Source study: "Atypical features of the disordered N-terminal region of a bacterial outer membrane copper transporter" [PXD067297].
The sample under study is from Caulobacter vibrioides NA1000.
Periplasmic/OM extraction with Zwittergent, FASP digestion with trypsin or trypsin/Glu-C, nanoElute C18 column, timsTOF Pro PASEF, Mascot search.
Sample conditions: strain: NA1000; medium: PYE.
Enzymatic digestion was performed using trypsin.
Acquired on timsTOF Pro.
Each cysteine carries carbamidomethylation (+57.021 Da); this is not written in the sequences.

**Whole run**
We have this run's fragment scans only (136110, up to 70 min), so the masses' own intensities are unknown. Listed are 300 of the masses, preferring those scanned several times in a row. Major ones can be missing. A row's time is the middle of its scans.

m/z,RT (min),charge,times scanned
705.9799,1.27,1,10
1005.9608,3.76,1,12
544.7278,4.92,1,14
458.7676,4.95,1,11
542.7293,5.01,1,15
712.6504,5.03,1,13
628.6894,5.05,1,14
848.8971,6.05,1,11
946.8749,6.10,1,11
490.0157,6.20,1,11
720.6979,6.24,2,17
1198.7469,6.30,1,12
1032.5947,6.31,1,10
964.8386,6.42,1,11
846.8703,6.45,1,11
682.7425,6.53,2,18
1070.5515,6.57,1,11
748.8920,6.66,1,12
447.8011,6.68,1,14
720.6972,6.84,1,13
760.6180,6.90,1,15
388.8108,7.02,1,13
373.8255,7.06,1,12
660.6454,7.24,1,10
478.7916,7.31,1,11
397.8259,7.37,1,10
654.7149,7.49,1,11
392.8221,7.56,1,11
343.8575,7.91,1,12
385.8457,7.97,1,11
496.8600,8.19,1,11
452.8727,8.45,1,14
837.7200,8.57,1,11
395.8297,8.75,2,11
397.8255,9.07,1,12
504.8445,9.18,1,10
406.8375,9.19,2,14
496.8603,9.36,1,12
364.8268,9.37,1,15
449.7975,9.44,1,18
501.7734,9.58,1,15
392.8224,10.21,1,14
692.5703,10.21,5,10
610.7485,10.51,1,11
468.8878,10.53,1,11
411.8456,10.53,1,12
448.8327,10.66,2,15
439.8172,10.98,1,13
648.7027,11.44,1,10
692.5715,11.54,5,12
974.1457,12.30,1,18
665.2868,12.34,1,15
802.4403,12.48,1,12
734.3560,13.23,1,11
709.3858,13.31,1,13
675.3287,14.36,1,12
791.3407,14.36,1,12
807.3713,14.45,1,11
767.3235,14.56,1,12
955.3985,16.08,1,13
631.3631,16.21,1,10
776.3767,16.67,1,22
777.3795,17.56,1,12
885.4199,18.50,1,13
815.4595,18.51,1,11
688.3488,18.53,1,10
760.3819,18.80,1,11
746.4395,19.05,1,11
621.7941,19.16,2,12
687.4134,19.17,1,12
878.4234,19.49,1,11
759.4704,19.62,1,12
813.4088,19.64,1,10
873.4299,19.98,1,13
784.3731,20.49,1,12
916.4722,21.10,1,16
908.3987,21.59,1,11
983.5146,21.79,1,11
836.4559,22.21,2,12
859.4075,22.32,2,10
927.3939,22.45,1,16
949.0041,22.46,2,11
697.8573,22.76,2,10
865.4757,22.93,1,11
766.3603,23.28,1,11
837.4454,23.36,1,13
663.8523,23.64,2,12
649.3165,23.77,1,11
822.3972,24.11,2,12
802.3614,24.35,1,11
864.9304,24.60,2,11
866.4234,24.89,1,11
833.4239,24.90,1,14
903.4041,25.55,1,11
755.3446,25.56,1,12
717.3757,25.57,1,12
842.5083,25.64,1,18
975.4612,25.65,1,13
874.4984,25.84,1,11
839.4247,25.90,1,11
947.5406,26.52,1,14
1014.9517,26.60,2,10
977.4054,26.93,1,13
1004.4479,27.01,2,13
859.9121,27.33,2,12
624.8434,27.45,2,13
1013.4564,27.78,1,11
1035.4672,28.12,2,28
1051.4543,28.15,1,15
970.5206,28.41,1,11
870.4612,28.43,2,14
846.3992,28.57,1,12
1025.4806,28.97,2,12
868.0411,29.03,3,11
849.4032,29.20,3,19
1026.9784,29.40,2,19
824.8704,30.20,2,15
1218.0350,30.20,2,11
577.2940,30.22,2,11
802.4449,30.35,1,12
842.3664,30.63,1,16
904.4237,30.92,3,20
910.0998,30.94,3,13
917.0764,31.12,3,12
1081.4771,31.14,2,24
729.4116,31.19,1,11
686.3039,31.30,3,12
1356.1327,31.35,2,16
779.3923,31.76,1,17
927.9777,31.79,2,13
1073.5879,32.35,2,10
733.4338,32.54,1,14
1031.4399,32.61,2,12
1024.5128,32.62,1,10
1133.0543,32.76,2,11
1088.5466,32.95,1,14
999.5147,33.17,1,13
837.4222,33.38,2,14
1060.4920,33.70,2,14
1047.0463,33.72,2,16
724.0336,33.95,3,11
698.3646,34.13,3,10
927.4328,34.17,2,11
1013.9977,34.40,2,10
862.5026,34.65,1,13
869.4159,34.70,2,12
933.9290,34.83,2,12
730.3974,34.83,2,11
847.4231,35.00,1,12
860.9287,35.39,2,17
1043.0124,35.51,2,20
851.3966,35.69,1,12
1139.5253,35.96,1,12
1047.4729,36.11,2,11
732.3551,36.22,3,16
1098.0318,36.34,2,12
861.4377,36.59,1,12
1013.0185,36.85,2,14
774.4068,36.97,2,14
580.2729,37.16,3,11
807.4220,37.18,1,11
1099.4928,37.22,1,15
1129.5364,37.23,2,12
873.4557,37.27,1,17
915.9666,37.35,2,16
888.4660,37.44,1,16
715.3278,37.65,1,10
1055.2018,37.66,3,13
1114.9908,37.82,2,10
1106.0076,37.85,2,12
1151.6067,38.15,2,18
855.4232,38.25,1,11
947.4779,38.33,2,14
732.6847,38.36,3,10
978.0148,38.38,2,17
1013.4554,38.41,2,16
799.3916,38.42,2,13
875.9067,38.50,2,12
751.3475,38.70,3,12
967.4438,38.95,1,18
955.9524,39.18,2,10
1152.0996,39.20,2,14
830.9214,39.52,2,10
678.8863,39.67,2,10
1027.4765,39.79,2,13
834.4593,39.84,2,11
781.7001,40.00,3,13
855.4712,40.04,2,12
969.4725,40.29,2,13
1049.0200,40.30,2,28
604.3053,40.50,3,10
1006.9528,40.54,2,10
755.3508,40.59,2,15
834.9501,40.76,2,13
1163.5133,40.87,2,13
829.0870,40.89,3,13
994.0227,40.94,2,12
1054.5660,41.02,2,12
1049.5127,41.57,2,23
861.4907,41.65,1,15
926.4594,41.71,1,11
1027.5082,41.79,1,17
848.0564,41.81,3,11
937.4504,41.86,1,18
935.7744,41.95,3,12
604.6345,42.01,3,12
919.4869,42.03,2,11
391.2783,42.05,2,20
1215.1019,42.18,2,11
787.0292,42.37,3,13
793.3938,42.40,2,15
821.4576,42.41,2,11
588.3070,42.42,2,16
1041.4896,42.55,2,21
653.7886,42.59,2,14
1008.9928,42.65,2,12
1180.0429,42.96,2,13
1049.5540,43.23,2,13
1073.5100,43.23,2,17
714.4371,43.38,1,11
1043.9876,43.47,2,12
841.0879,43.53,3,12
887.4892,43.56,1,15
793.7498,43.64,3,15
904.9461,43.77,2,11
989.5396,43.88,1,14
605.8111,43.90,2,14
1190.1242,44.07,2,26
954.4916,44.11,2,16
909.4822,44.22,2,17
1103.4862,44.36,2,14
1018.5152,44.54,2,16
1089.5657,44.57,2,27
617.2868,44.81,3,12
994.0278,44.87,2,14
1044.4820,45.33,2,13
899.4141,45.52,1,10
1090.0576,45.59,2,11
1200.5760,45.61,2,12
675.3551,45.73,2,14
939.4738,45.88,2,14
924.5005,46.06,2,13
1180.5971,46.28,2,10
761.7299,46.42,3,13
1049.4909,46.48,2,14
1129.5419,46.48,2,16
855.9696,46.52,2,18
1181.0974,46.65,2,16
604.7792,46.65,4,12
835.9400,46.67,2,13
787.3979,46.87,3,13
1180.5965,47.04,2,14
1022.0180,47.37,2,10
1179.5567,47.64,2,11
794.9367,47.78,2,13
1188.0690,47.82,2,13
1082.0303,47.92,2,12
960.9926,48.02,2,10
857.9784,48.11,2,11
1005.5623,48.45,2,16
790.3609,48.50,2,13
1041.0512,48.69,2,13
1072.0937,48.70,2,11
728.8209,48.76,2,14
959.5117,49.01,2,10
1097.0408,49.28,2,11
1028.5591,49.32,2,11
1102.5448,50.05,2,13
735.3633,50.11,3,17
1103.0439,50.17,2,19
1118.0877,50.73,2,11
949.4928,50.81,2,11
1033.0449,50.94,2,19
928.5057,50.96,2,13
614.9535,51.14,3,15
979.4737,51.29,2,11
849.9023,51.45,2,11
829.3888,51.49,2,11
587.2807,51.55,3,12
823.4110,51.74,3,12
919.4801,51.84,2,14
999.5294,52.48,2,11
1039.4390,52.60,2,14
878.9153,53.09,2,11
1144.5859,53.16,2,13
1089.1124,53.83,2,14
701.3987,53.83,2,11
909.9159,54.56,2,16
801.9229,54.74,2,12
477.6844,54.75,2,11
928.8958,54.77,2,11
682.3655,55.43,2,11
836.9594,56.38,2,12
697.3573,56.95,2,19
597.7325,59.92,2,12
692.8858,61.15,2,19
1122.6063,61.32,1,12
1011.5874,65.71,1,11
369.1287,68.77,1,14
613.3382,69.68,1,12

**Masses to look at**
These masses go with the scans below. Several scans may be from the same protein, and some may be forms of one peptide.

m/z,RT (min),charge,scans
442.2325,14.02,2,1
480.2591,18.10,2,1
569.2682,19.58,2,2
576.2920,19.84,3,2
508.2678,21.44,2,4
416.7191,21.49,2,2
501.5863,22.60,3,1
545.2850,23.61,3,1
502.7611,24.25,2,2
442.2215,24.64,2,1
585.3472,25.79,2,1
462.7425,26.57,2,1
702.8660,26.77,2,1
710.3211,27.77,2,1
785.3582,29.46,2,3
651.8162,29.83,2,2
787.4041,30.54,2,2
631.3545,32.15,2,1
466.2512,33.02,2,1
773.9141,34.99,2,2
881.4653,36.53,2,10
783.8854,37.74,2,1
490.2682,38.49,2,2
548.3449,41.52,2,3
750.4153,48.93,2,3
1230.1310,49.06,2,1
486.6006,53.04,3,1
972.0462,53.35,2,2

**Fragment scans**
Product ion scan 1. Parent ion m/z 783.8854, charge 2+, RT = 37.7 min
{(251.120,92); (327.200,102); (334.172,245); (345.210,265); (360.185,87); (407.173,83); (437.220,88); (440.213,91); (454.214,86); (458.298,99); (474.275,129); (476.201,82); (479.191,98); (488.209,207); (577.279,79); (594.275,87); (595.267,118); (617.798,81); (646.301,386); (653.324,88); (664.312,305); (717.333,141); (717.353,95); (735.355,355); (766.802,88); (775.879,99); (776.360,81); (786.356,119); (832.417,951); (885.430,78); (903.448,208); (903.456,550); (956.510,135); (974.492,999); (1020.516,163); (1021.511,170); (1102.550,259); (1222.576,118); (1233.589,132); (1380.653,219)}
Best match: SVFMQAAPFDGAPTK (prob. 99%)
From: Aminoacyl peptidase (CCNA_02753, A0A0H3C9W9)
Annotation:
327.200 → y3-H2O
334.172 → b3
345.210 → y3
407.173 → int. FMQ
646.301 → b6-H2O
664.312 → b6
717.333 → b7-H2O
717.353 → y7-H2O
735.355 → b7
832.417 → b8
885.430 → y9-H2O
903.456 → y9
974.492 → y10
1102.550 → y11
1222.576 → b12
1233.589 → y12
1380.653 → y13

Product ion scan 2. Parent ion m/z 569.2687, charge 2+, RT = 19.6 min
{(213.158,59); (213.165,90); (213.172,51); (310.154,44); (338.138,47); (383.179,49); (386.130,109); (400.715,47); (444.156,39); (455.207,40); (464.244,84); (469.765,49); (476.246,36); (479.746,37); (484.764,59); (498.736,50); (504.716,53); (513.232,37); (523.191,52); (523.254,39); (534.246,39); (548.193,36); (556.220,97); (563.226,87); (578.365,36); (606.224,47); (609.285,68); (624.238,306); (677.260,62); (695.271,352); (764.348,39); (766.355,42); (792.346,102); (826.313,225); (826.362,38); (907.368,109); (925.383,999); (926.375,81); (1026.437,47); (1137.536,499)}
Best match: IVVMATHDHD (prob. 99%)
From: ABC-type polysaccharide/polyol phosphate transport system, ATPase component (CCNA_00670, A0A0H3C5B4)
Annotation:
213.158 → b2
386.130 → y3
523.191 → y4
606.224 → y5-H2O
624.238 → y5
677.260 → y6-H2O
695.271 → y6
826.313 → y7
907.368 → y8-H2O
925.383 → y8
1137.536 → prec

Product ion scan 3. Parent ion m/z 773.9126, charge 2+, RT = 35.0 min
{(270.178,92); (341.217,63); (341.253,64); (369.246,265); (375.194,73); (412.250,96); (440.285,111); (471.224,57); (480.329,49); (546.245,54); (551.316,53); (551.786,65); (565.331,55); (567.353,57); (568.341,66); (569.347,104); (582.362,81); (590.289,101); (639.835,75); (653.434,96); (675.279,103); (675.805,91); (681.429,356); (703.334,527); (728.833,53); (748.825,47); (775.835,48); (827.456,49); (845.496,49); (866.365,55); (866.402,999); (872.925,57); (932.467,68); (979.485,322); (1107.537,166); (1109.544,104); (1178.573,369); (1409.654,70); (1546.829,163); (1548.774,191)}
Best match: GVLVAQIYPGSSAER (prob. 99%)
From: DegP/HtrA-family serine protease (CCNA_01341, A0A0H3C696)
Annotation:
270.178 → b3
341.253 → a4
369.246 → b4
375.194 → y3
412.250 → int. LVAQ
440.285 → b5
551.316 → b6-NH3
568.341 → b6
653.434 → a7
681.429 → b7
703.334 → y7
827.456 → b8-NH3
866.402 → y8
979.485 → y9
1107.537 → y10
1178.573 → y11

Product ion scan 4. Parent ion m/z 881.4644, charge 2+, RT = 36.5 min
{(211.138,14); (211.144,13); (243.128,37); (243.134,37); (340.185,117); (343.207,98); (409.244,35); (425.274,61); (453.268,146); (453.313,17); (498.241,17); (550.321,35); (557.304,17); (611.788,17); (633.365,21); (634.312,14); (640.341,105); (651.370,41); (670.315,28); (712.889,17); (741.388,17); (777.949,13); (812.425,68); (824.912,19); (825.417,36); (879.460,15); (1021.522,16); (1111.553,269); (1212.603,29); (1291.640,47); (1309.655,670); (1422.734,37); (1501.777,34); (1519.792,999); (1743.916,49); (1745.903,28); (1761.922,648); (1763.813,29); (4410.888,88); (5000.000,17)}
Best match: IEPLPTPMAATPAEPAR (prob. 99%)
From: Bactofilin A BacA (bacA, A0A0H3C8L7)
Annotation:
211.144 → int. PL
243.134 → b2
340.185 → b3
343.207 → y3
409.244 → int. PLPT
425.274 → a4
453.268 → b4
550.321 → b5
633.365 → b6-H2O
640.341 → y6
651.370 → b6
741.388 → y7
812.425 → y8
824.912 → y16++
825.417 → y16++ 13C
879.460 → b8
1021.522 → b10
1111.553 → y11
1212.603 → y12
1291.640 → y13-H2O
1309.655 → y13
1422.734 → y14
1501.777 → y15-H2O
1519.792 → y15
1761.922 → prec

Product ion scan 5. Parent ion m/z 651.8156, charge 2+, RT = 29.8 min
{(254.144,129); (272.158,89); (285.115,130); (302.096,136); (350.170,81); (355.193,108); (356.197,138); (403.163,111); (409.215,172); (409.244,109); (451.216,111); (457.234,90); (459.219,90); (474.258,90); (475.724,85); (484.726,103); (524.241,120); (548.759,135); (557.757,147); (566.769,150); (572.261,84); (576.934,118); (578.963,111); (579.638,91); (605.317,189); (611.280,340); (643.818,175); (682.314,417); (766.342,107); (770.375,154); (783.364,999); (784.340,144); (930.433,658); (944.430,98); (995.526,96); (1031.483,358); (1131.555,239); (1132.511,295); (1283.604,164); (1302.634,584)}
Best match: AVTTFTASDFSR (prob. 99%)
From: Aminotransferase domain protein (CCNA_02496, A0A0H3CAN4)
Annotation:
272.158 → b3
350.170 → int. TTF
355.193 → b4-H2O
409.215 → y3
451.216 → int. TTFT
524.241 → y4
557.757 → y10-H2O++
566.769 → y10++
611.280 → y5
682.314 → y6
766.342 → y7-NH3
783.364 → y7
930.433 → y8
1031.483 → y9
1132.511 → y10
1302.634 → prec

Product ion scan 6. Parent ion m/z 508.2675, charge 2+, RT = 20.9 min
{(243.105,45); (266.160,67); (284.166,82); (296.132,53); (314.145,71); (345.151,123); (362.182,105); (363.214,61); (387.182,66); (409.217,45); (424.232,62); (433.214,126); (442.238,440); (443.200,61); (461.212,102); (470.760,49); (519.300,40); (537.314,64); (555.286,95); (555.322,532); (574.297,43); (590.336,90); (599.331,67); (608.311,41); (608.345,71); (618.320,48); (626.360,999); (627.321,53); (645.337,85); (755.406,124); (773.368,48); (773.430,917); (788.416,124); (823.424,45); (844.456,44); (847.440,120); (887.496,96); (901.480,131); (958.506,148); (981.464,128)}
Best match: GGGAFAIGTHK (prob. 99%)
From: DegP/HtrA-family serine protease (CCNA_01341, A0A0H3C696)
Annotation:
243.105 → b4
266.160 → y2-H2O
284.166 → y2
296.132 → int. GTH
409.217 → int. IGTH
424.232 → y4-H2O
433.214 → a6
442.238 → y4
443.200 → b6-H2O
461.212 → b6
470.760 → y10-H2O++
537.314 → y5-H2O
555.322 → y5
574.297 → b7
608.345 → y6-H2O
626.360 → y6
755.406 → y7-H2O
773.430 → y7
844.456 → y8
901.480 → y9
958.506 → y10

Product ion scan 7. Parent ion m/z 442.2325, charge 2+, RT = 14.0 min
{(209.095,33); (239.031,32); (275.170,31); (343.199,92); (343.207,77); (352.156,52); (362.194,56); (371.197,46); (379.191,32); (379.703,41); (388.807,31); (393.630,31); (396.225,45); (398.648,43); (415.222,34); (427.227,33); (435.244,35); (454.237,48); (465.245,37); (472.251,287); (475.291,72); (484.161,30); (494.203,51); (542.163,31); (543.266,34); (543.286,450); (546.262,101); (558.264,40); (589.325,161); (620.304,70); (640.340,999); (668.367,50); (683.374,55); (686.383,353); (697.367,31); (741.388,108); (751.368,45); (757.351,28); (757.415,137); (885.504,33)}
Against scan 4, this peptide measures about 878.46 Da lighter. The peaks in common include scan 4's y3, y6 and y7.
Best match: AATPAEPAR (prob. 99%)
From: Bactofilin A BacA (bacA, A0A0H3C8L7)
Annotation:
343.207 → y3
362.194 → y7-H2O++
371.197 → y7++
454.237 → y4-H2O
472.251 → y4
543.286 → y5
620.304 → b7-H2O
640.340 → y6
741.388 → y7

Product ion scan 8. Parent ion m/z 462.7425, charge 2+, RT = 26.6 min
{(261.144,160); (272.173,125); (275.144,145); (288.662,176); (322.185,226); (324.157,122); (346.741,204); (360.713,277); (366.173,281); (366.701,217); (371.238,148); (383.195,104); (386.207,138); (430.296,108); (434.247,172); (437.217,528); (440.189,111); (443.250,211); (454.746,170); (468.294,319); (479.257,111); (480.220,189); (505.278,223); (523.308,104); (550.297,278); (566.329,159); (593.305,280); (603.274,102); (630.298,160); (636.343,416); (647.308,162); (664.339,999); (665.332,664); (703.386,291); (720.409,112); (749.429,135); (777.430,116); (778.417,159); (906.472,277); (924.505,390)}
Best match: ALHDINLE (prob. 98%)
From: ABC-type polysaccharide/polyol phosphate transport system, ATPase component (CCNA_00670, A0A0H3C5B4)
Annotation:
261.144 → y2
322.185 → b3
324.157 → b6-NH3++
437.217 → b4
479.257 → int. LHDI
480.220 → int. HDIN
550.297 → b5
636.343 → a6
647.308 → b6-NH3
664.339 → b6
749.429 → a7
777.430 → b7

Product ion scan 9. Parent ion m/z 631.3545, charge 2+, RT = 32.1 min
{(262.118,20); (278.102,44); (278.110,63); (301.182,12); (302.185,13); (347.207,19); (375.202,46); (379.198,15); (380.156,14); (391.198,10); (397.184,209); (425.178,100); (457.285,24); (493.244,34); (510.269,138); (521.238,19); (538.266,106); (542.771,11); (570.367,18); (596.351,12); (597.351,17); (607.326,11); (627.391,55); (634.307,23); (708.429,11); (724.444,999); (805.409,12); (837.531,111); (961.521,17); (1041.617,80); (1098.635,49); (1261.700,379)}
Best match: YGGFLPGIRPGK (prob. 99%)
From: Protein translocase subunit SecY (secY, A0A0H3C710)
Annotation:
262.118 → int. GGF
278.110 → b3
301.182 → y3
375.202 → int. GGFL
397.184 → a4
425.178 → b4
457.285 → y4
510.269 → a5
538.266 → b5
570.367 → y5
627.391 → y6
724.444 → y7
805.409 → b8
837.531 → y8
961.521 → b9
1041.617 → y10
1098.635 → y11
1261.700 → prec

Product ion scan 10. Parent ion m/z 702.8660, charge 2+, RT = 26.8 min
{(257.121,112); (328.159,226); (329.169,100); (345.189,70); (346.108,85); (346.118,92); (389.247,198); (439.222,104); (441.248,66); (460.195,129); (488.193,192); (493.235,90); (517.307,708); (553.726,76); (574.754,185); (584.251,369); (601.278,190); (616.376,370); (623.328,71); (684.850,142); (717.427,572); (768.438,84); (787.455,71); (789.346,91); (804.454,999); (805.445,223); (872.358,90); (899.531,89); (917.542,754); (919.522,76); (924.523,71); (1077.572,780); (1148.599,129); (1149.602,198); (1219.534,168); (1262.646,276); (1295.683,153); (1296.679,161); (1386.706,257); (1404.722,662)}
Best match: AANACLSTVQTLR (prob. 99%)
From: 6,7-dimethyl-8-ribityllumazine synthase 1 (ribH1, Q9A9S4)
Annotation:
257.121 → b3
328.159 → b4
346.118 → int. NAC
389.247 → y3
460.195 → a5
488.193 → b5
517.307 → y4
584.251 → b6-NH3
601.278 → b6
616.376 → y5
623.328 → y11-NH3++
717.427 → y6
789.346 → b8
804.454 → y7
899.531 → y8-H2O
917.542 → y8
1077.572 → y9
1148.599 → y10
1262.646 → y11
1404.722 → prec

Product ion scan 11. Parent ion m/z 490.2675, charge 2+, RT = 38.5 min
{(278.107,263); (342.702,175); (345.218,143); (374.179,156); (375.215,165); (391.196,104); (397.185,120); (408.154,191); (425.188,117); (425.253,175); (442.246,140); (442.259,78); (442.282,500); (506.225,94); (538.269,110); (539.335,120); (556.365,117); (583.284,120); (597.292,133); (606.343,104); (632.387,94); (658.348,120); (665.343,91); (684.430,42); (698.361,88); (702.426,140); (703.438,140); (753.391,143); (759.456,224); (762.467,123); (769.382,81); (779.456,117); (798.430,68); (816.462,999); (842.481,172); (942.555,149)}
Relative to scan 9, the neutral mass is about 282.17 Da lighter. Shared peaks include scan 9's b4 and b5. Shifted by that mass: that scan's y6 to 345.218 (y3 here), y7 to 442.282 (y4 here), y10 to 759.456 (y7 here), y11 to 816.462 (y8 here).
Best match: YGGFLPGIR (prob. 99%)
From: Protein translocase subunit SecY (secY, A0A0H3C710)
Annotation:
345.218 → y3
425.188 → b4
425.253 → y4-NH3
442.282 → y4
538.269 → b5
702.426 → y6
759.456 → y7
816.462 → y8

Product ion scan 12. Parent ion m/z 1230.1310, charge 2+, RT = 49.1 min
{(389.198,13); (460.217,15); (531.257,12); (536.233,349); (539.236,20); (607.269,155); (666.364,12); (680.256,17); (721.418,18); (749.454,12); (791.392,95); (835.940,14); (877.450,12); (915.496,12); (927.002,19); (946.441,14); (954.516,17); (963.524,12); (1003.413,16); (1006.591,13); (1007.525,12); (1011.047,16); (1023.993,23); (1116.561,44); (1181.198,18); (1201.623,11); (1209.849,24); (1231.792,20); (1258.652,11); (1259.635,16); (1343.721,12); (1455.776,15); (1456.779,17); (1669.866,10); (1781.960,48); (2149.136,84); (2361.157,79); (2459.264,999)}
Best match: GALDHLAAQGAPVAAPDIIAAPGAYE (prob. 90%)
From: 6,7-dimethyl-8-ribityllumazine synthase 1 (ribH1, Q9A9S4)
Annotation:
536.233 → y5
607.269 → y6
791.392 → y8
877.450 → b9
927.002 → b20++
1011.047 → b22++
1116.561 → y11
1201.623 → b13
1258.652 → y13
1343.721 → b15
1781.960 → b19
2149.136 → b24
2459.264 → prec

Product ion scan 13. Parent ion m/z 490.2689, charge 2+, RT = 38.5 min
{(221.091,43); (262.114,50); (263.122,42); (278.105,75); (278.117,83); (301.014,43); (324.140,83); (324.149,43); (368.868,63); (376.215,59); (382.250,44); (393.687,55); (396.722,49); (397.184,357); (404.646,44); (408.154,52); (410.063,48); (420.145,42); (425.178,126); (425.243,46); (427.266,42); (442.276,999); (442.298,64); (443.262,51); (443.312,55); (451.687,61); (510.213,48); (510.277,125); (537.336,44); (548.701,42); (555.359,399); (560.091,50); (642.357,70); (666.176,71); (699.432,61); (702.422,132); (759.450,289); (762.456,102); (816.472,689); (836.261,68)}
Same precursor as scan 11 and at about the same time. Shared peaks include that scan's b4, y4, y6, y7 and y8.
Best match: YGGFLPGIR (prob. 99%)
From: Protein translocase subunit SecY (secY, A0A0H3C710)
Annotation:
221.091 → b2
278.117 → b3
397.184 → a4
425.178 → b4
425.243 → y4-NH3
442.276 → y4
555.359 → y5
702.422 → y6
759.450 → y7
816.472 → y8

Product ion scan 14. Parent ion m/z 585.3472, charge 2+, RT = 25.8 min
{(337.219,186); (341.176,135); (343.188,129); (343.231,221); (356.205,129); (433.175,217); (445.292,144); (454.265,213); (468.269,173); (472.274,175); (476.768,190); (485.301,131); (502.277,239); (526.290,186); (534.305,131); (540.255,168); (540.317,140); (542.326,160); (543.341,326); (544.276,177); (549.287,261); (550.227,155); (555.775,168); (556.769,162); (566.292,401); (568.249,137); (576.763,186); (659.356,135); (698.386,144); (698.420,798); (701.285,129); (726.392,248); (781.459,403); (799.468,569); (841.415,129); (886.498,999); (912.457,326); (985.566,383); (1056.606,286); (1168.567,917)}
Best match: IAVSTIGGQPVK (prob. 99%)
From: Aminoacyl peptidase (CCNA_02753, A0A0H3C9W9)
Annotation:
343.231 → y3
454.265 → b5-H2O
472.274 → b5
698.420 → y7
781.459 → y8-H2O
799.468 → y8
886.498 → y9
985.566 → y10
1056.606 → y11

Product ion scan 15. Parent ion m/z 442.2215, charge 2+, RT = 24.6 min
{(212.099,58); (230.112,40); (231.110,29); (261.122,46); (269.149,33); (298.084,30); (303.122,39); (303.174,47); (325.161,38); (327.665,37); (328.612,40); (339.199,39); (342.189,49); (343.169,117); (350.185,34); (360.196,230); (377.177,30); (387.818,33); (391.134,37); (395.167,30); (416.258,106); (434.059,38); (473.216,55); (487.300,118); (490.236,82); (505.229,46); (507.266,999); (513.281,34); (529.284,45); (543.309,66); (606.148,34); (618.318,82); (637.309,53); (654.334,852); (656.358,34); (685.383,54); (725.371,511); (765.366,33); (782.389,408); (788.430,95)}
Best match: TGAFFQGR (prob. 99%)
From: Bactofilin A BacA (bacA, A0A0H3C8L7)
Annotation:
212.099 → b3-H2O
230.112 → b3
327.665 → y5++
342.189 → y3-H2O
343.169 → y3-NH3
360.196 → y3
377.177 → b4
490.236 → y4-NH3
507.266 → y4
637.309 → y5-NH3
654.334 → y5
725.371 → y6
765.366 → y7-NH3
782.389 → y7

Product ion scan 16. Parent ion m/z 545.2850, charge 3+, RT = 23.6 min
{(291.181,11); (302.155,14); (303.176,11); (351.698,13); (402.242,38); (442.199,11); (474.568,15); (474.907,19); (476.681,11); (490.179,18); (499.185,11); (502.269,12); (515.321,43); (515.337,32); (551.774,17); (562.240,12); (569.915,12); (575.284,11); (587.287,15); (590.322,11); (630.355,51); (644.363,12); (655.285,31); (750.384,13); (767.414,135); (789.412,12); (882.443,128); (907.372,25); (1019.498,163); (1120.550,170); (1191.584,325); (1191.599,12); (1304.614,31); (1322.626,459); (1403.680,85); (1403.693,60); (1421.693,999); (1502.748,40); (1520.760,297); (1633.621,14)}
Relative to scan 2, this peptide measures about 496.31 Da heavier. Moved by the same mass: that scan's y3 to 882.443 (y7 here), y4 to 1019.498 (y8 here), y5 to 1120.550 (y9 here), y6 to 1191.584 (y10 here), y7 to 1322.626 (y11 here).
Best match: IVVMATHDHDLVQR (prob. 99%)
From: ABC-type polysaccharide/polyol phosphate transport system, ATPase component (CCNA_00670, A0A0H3C5B4)
Annotation:
302.155 → int. VMA
303.176 → y2
402.242 → y3
474.568 → y12+++
551.774 → y9-H2O++
587.287 → y10-H2O++
630.355 → y5
750.384 → y6-NH3
767.414 → y6
882.443 → y7
1019.498 → y8
1120.550 → y9
1191.584 → y10
1304.614 → y11-H2O
1322.626 → y11
1403.680 → y12-H2O
1421.693 → y12
1502.748 → y13-H2O
1520.760 → y13

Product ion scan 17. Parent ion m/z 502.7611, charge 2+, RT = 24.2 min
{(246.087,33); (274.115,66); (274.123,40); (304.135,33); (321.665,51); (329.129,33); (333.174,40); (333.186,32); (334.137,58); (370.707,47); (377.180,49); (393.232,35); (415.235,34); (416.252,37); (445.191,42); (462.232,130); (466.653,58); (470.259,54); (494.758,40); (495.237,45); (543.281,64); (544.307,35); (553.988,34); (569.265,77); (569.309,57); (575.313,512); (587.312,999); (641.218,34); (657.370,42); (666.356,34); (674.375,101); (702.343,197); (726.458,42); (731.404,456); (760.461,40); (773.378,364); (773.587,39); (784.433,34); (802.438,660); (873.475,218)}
Best match: unidentified

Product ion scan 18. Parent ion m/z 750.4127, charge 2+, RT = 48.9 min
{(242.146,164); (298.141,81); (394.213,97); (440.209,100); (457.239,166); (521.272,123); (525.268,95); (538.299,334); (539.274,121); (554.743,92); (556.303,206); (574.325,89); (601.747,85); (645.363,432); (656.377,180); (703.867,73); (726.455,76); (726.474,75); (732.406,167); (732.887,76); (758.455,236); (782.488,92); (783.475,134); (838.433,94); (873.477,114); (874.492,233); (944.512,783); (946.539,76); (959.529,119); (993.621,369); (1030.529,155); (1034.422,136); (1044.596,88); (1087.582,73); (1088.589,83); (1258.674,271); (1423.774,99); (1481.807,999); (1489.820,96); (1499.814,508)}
Best match: QINTVADLASAIAGR (prob. 99%)
From: DegP/HtrA-family serine protease (CCNA_01341, A0A0H3C696)
Annotation:
242.146 → b2
440.209 → b4-NH3
457.239 → b4
538.299 → b5-H2O
539.274 → b5-NH3
556.303 → b5
574.325 → y6
645.363 → y7
758.455 → y8
838.433 → b8-NH3
873.477 → y9
944.512 → y10
1258.674 → y13
1499.814 → prec

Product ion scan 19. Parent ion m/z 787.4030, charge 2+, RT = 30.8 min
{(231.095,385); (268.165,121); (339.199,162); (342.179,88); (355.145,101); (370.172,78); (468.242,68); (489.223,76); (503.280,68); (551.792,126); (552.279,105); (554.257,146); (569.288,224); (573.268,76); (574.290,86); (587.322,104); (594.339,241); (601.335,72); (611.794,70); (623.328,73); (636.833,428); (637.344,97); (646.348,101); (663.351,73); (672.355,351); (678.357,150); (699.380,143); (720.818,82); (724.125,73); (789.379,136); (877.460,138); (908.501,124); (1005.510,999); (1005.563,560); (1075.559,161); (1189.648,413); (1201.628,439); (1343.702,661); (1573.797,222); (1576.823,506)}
Against scan 12, this peptide measures about 885.46 Da lighter. Shared peaks include scan 12's b9, b13 and b15.
Best match: GALDHLAAQGAPVAAPD (prob. 90%)
From: 6,7-dimethyl-8-ribityllumazine synthase 1 (ribH1, Q9A9S4)
Annotation:
231.095 → y2
268.165 → int. APV
339.199 → int. APVA
551.792 → b12++
569.288 → y6
636.833 → b14++
663.351 → b15-H2O++
672.355 → b15++
678.357 → b7
877.460 → b9
1005.510 → b11
1201.628 → b13
1343.702 → b15
1573.797 → prec

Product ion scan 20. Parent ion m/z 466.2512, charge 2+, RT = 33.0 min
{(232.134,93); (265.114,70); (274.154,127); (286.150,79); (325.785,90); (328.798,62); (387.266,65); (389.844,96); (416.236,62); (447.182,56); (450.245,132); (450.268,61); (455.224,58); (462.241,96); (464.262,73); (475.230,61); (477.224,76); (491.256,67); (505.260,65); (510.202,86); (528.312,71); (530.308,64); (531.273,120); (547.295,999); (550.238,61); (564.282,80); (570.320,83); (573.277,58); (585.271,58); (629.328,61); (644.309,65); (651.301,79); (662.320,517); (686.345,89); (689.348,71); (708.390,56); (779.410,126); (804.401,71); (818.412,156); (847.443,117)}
Best match: LGVDPFAGR (prob. 99%)
From: DegP/HtrA-family serine protease (CCNA_01341, A0A0H3C696)
Annotation:
274.154 → y5++
286.150 → y3-NH3
450.245 → y4
547.295 → y5
629.328 → b6
644.309 → y6-H2O
662.320 → y6
818.412 → y8

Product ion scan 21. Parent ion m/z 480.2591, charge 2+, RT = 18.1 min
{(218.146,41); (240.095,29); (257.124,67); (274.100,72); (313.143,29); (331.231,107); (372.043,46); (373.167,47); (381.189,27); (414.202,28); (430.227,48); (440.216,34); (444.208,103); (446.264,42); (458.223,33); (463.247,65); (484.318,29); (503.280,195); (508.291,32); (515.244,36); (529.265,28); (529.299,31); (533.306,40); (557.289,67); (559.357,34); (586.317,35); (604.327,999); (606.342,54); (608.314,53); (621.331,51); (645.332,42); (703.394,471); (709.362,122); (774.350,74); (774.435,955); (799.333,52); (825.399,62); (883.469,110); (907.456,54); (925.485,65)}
Best match: GQAVTGDIAK (prob. 99%)
From: DegP/HtrA-family serine protease (CCNA_01341, A0A0H3C696)
Annotation:
218.146 → y2
240.095 → b3-NH3
257.124 → b3
274.100 → int. TGD
331.231 → y3
440.216 → b5-NH3
446.264 → y4
503.280 → y5
586.317 → y6-H2O
604.327 → y6
703.394 → y7
774.435 → y8

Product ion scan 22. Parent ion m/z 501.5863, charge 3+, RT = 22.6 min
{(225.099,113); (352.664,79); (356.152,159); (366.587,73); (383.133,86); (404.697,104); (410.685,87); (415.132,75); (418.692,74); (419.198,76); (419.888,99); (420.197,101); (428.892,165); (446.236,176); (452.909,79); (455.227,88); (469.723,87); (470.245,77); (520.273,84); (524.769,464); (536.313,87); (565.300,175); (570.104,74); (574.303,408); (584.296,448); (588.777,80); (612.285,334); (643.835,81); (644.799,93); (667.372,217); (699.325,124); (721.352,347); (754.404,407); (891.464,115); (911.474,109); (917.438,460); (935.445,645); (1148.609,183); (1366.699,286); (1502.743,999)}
Best match: HAQQFHSVLVHAE (prob. 99%)
From: Uncharacterized protein (CCNA_02764, A0A0H3C9X9)
Annotation:
225.099 → int. HS
356.152 → y3
418.692 → b7++
419.198 → b7++ 13C
446.236 → y8++
455.227 → y4
524.769 → b9++
565.300 → b10-H2O++
574.303 → b10++
612.285 → b5
667.372 → y6
754.404 → y7
891.464 → y8
917.438 → b8-H2O
935.445 → b8
1502.743 → prec

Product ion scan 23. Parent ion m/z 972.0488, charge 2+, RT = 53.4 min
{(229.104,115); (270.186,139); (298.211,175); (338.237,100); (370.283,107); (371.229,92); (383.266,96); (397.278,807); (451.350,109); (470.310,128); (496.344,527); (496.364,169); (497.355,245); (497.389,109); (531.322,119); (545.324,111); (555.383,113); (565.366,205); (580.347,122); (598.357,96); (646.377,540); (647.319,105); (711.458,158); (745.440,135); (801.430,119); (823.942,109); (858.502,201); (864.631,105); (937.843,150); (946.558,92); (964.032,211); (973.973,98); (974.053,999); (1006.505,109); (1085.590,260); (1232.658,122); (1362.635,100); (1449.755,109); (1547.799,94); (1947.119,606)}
Best match: IAIVVSQFNPEVTDGLLK (prob. 90%)
From: 6,7-dimethyl-8-ribityllumazine synthase 1 (ribH1, Q9A9S4)
Annotation:
298.211 → b3
397.278 → b4
496.344 → b5
545.324 → y5
565.366 → b6-H2O
646.377 → y6
745.440 → y7
858.502 → b8
1085.590 → y10
1232.658 → y11

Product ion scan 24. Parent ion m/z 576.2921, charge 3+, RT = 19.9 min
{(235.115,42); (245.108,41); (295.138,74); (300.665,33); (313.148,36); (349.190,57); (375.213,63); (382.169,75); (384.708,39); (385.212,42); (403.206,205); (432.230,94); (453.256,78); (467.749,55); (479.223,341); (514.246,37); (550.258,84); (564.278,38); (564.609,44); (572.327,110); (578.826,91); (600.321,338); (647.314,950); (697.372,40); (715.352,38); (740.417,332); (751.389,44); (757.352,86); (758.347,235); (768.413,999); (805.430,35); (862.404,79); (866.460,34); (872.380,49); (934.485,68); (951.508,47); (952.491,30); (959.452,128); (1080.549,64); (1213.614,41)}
Best match: FQRPAPAPSQPAPHPE (prob. 99%)
From: Bactofilin A BacA (bacA, A0A0H3C8L7)
Annotation:
235.115 → int. PH
245.108 → y2
295.138 → int. PSQ-H2O
300.665 → b5++
313.148 → int. PSQ
349.190 → b6++
382.169 → y3
384.708 → b7++
403.206 → int. PAPH
432.230 → b3
453.256 → int. QRPA
467.749 → b9-H2O++
479.223 → y4
550.258 → y5
564.278 → y11++
572.327 → a5
600.321 → b5
647.314 → y6
697.372 → b6
740.417 → a7
751.389 → b7-NH3
757.352 → y7-H2O
758.347 → y7-NH3
768.413 → b7
862.404 → y8
934.485 → b9-H2O
952.491 → b9
959.452 → y9
1080.549 → b10

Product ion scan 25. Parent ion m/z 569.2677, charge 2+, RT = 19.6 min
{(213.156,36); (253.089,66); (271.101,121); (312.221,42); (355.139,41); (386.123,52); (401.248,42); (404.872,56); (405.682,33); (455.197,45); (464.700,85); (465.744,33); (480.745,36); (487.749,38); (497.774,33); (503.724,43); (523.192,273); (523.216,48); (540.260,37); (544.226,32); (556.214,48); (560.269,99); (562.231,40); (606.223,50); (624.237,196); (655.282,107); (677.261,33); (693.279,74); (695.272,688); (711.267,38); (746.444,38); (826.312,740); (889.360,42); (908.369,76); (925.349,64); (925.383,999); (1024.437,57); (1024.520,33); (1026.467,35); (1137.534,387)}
Same precursor as scan 2 and at about the same time. The peaks in common include scan 2's b2, y3, y4, y5, y6, y7 and y8.
Best match: IVVMATHDHD (prob. 99%)
From: ABC-type polysaccharide/polyol phosphate transport system, ATPase component (CCNA_00670, A0A0H3C5B4)
Annotation:
213.156 → b2
253.089 → y2-H2O
271.101 → y2
386.123 → y3
503.724 → y9-H2O++
523.192 → y4
560.269 → prec-H2O++
606.223 → y5-H2O
624.237 → y5
677.261 → y6-H2O
695.272 → y6
826.312 → y7
925.383 → y8
1024.437 → y9
1137.534 → prec

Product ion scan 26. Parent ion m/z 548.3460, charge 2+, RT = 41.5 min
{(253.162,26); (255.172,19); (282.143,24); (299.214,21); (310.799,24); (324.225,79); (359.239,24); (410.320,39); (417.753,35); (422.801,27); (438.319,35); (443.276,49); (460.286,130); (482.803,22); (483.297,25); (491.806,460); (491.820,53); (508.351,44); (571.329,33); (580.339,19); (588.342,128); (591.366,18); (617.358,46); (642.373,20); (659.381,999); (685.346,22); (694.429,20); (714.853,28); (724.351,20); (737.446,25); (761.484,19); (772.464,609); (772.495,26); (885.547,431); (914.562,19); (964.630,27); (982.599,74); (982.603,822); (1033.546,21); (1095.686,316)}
Best match: LPLIAQTLAR (prob. 99%)
From: 6,7-dimethyl-8-ribityllumazine synthase 1 (ribH1, Q9A9S4)
Annotation:
324.225 → b3
359.239 → y3
443.276 → y8++
460.286 → y4
482.803 → y9-H2O++
483.297 → y9-NH3++
491.806 → y9++
508.351 → b5
588.342 → y5
659.381 → y6
737.446 → b7
772.464 → y7
885.547 → y8
982.603 → y9
1095.686 → prec

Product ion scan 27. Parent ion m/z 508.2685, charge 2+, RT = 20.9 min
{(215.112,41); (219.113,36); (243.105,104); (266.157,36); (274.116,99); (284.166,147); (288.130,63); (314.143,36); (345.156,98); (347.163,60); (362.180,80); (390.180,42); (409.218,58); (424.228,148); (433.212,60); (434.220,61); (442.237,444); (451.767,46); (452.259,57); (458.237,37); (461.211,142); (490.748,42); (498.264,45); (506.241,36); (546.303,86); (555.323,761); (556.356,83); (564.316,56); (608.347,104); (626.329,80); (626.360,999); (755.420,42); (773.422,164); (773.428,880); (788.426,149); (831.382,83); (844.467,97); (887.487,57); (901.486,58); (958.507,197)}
Same precursor as scan 6 and at about the same time. Recurring here: scan 6's b6, y4, y5, y6, y7, y8, y9 and y10.
Best match: GGGAFAIGTHK (prob. 99%)
From: DegP/HtrA-family serine protease (CCNA_01341, A0A0H3C696)
Annotation:
215.112 → a4
219.113 → int. AF
243.105 → b4
362.180 → a5
390.180 → b5
409.218 → int. IGTH
424.228 → y4-H2O
442.237 → y4
461.211 → b6
555.323 → y5
608.347 → y6-H2O
626.360 → y6
755.420 → y7-H2O
773.428 → y7
844.467 → y8
901.486 → y9
958.507 → y10

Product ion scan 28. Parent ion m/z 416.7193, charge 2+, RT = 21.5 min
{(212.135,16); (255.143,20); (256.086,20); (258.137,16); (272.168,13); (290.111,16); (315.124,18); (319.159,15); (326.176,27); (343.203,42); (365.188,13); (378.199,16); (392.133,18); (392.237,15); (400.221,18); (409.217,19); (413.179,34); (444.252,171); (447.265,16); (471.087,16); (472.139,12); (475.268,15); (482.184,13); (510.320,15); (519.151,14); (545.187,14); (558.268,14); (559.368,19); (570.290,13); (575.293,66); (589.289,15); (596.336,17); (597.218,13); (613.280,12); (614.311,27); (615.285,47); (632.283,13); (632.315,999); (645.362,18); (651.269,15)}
Best match: SLGMTAPR (prob. 99%)
From: DegP/HtrA-family serine protease (CCNA_01341, A0A0H3C696)
Annotation:
255.143 → y2-NH3
272.168 → y2
290.111 → int. GMT
326.176 → y3-NH3
343.203 → y3
444.252 → y4
558.268 → y5-NH3
575.293 → y5
614.311 → y6-H2O
615.285 → y6-NH3
632.315 → y6

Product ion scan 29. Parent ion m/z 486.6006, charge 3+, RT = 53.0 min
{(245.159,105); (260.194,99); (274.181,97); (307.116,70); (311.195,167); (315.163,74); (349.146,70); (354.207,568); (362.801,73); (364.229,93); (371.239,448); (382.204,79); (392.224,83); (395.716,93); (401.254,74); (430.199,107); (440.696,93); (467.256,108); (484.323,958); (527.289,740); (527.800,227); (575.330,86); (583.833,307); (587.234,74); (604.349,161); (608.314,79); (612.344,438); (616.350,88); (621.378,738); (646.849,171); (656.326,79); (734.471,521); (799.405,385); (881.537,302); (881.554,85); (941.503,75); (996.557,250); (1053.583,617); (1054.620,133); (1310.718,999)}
Best match: FSGLGDFLHLPVR (prob. 99%)
From: ABC-type polysaccharide/polyol phosphate transport system, ATPase component (CCNA_00670, A0A0H3C5B4)
Annotation:
311.195 → y5++
315.163 → int. SGLG
354.207 → y3-NH3
371.239 → y3
484.323 → y4
527.289 → y9++
575.330 → y10-NH3++
583.833 → y10++
604.349 → y5-NH3
612.344 → y11++
621.378 → y5
646.849 → y12-H2O++
734.471 → y6
881.537 → y7
996.557 → y8
1053.583 → y9
1310.718 → y12

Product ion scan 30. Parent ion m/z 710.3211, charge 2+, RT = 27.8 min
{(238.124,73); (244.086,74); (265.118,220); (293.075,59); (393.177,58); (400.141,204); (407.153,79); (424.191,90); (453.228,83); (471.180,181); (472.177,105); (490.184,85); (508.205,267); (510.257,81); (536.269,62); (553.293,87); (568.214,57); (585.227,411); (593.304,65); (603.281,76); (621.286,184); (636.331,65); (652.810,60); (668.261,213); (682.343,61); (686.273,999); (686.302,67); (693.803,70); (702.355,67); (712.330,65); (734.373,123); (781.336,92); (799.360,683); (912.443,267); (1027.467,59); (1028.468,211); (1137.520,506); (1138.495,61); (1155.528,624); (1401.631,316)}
Best match: TYQDLLTNAHDE (prob. 99%)
From: Aminoacyl peptidase (CCNA_02753, A0A0H3C9W9)
Annotation:
265.118 → b2
393.177 → b3
400.141 → y3
407.153 → int. YQD
424.191 → int. TNAH
471.180 → y4
508.205 → b4
585.227 → y5
603.281 → b5-H2O
621.286 → b5
668.261 → y6-H2O
686.273 → y6
734.373 → b6
799.360 → y7
912.443 → y8
1027.467 → y9
1137.520 → y10-H2O
1138.495 → y10-NH3
1155.528 → y10

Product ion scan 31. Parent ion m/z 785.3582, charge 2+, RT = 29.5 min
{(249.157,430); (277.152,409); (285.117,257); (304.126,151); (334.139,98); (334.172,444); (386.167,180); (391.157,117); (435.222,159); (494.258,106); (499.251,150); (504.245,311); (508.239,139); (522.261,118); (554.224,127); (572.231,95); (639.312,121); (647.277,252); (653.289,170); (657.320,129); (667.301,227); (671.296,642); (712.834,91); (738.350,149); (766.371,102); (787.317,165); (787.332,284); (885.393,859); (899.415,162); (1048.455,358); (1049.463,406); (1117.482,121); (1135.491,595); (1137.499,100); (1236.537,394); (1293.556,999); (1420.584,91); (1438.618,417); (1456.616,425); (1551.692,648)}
Best match: LYGTSYVDGDITHE (prob. 99%)
From: Bactofilin A BacA (bacA, A0A0H3C8L7)
Annotation:
249.157 → a2
277.152 → b2
285.117 → y2
334.172 → b3
386.167 → y3
435.222 → b4
494.258 → a5
499.251 → y4
504.245 → b5-H2O
522.261 → b5
647.277 → y12++
653.289 → y6-H2O
667.301 → b6-H2O
671.296 → y6
766.371 → b7-H2O
885.393 → y8
899.415 → b8
1048.455 → y9
1049.463 → y9 13C
1117.482 → y10-H2O
1135.491 → y10
1236.537 → y11
1293.556 → y12
1438.618 → y13-H2O
1456.616 → y13

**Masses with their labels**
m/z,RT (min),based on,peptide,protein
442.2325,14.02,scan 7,AATPAEPAR,bacA
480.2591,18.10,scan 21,GQAVTGDIAK,DegP/HtrA-family serine protease (A0A0H3C696)
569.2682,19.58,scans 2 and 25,IVVMATHDHD,"ABC-type polysaccharide/polyol phosphate transport system, ATPase component (A0A0H3C5B4)"
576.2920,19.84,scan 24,FQRPAPAPSQPAPHPE,bacA
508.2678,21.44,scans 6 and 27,GGGAFAIGTHK,DegP/HtrA-family serine protease (A0A0H3C696)
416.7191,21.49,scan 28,SLGMTAPR,DegP/HtrA-family serine protease (A0A0H3C696)
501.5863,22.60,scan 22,HAQQFHSVLVHAE,Uncharacterized protein (A0A0H3C9X9)
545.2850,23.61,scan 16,IVVMATHDHDLVQR,"ABC-type polysaccharide/polyol phosphate transport system, ATPase component (A0A0H3C5B4)"
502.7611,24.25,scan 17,unknown,-
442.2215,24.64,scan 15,TGAFFQGR,bacA
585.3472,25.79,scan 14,IAVSTIGGQPVK,Aminoacyl peptidase (A0A0H3C9W9)
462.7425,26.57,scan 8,ALHDINLE,"ABC-type polysaccharide/polyol phosphate transport system, ATPase component (A0A0H3C5B4)"
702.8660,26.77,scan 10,AANACLSTVQTLR,ribH1
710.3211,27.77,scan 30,TYQDLLTNAHDE,Aminoacyl peptidase (A0A0H3C9W9)
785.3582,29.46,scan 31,LYGTSYVDGDITHE,bacA
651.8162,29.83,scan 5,AVTTFTASDFSR,Aminotransferase domain protein (A0A0H3CAN4)
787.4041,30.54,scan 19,GALDHLAAQGAPVAAPD,ribH1
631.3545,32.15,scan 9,YGGFLPGIRPGK,secY
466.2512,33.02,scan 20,LGVDPFAGR,DegP/HtrA-family serine protease (A0A0H3C696)
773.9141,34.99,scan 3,GVLVAQIYPGSSAER,DegP/HtrA-family serine protease (A0A0H3C696)
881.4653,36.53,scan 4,IEPLPTPMAATPAEPAR,bacA
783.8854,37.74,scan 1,SVFMQAAPFDGAPTK,Aminoacyl peptidase (A0A0H3C9W9)
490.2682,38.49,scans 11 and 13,YGGFLPGIR,secY
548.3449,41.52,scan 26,LPLIAQTLAR,ribH1
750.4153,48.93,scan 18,QINTVADLASAIAGR,DegP/HtrA-family serine protease (A0A0H3C696)
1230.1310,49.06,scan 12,GALDHLAAQGAPVAAPDIIAAPGAYE,ribH1
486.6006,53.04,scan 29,FSGLGDFLHLPVR,"ABC-type polysaccharide/polyol phosphate transport system, ATPase component (A0A0H3C5B4)"
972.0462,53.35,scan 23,IAIVVSQFNPEVTDGLLK,ribH1

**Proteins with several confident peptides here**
- Scans 1, 14 and 30: 3 peptides of Aminoacyl peptidase (CCNA_02753, A0A0H3C9W9). These scans cover residues 221-232, 296-307 and 362-376 of its 819 residues.
- Scans 2, 8, 16, 25 and 29: 4 peptides of ABC-type polysaccharide/polyol phosphate transport system, ATPase component (CCNA_00670, A0A0H3C5B4). These scans cover residues 49-56, 141-153 and 206-219 of its 250 residues.
- Scans 3, 6, 18, 20, 21, 27 and 28: 6 peptides of DegP/HtrA-family serine protease (CCNA_01341, A0A0H3C696). These scans cover residues 281-313, 334-344, 402-410 and 439-453 of its 472 residues.
- Scans 4, 7, 15, 24 and 31: 5 peptides of Bactofilin A BacA (bacA, A0A0H3C8L7). These scans cover residues 16-32, 107-120, 126-133 and 137-152 of its 161 residues.
- Scans 9, 11 and 13: 2 peptides of Protein translocase subunit SecY (secY, A0A0H3C710). These scans cover residues 355-366 of its 451 residues.
- Scans 10, 12, 19, 23 and 26: 5 peptides of 6,7-dimethyl-8-ribityllumazine synthase 1 (ribH1, Q9A9S4). These scans cover residues 9-62 and 133-145 of its 153 residues.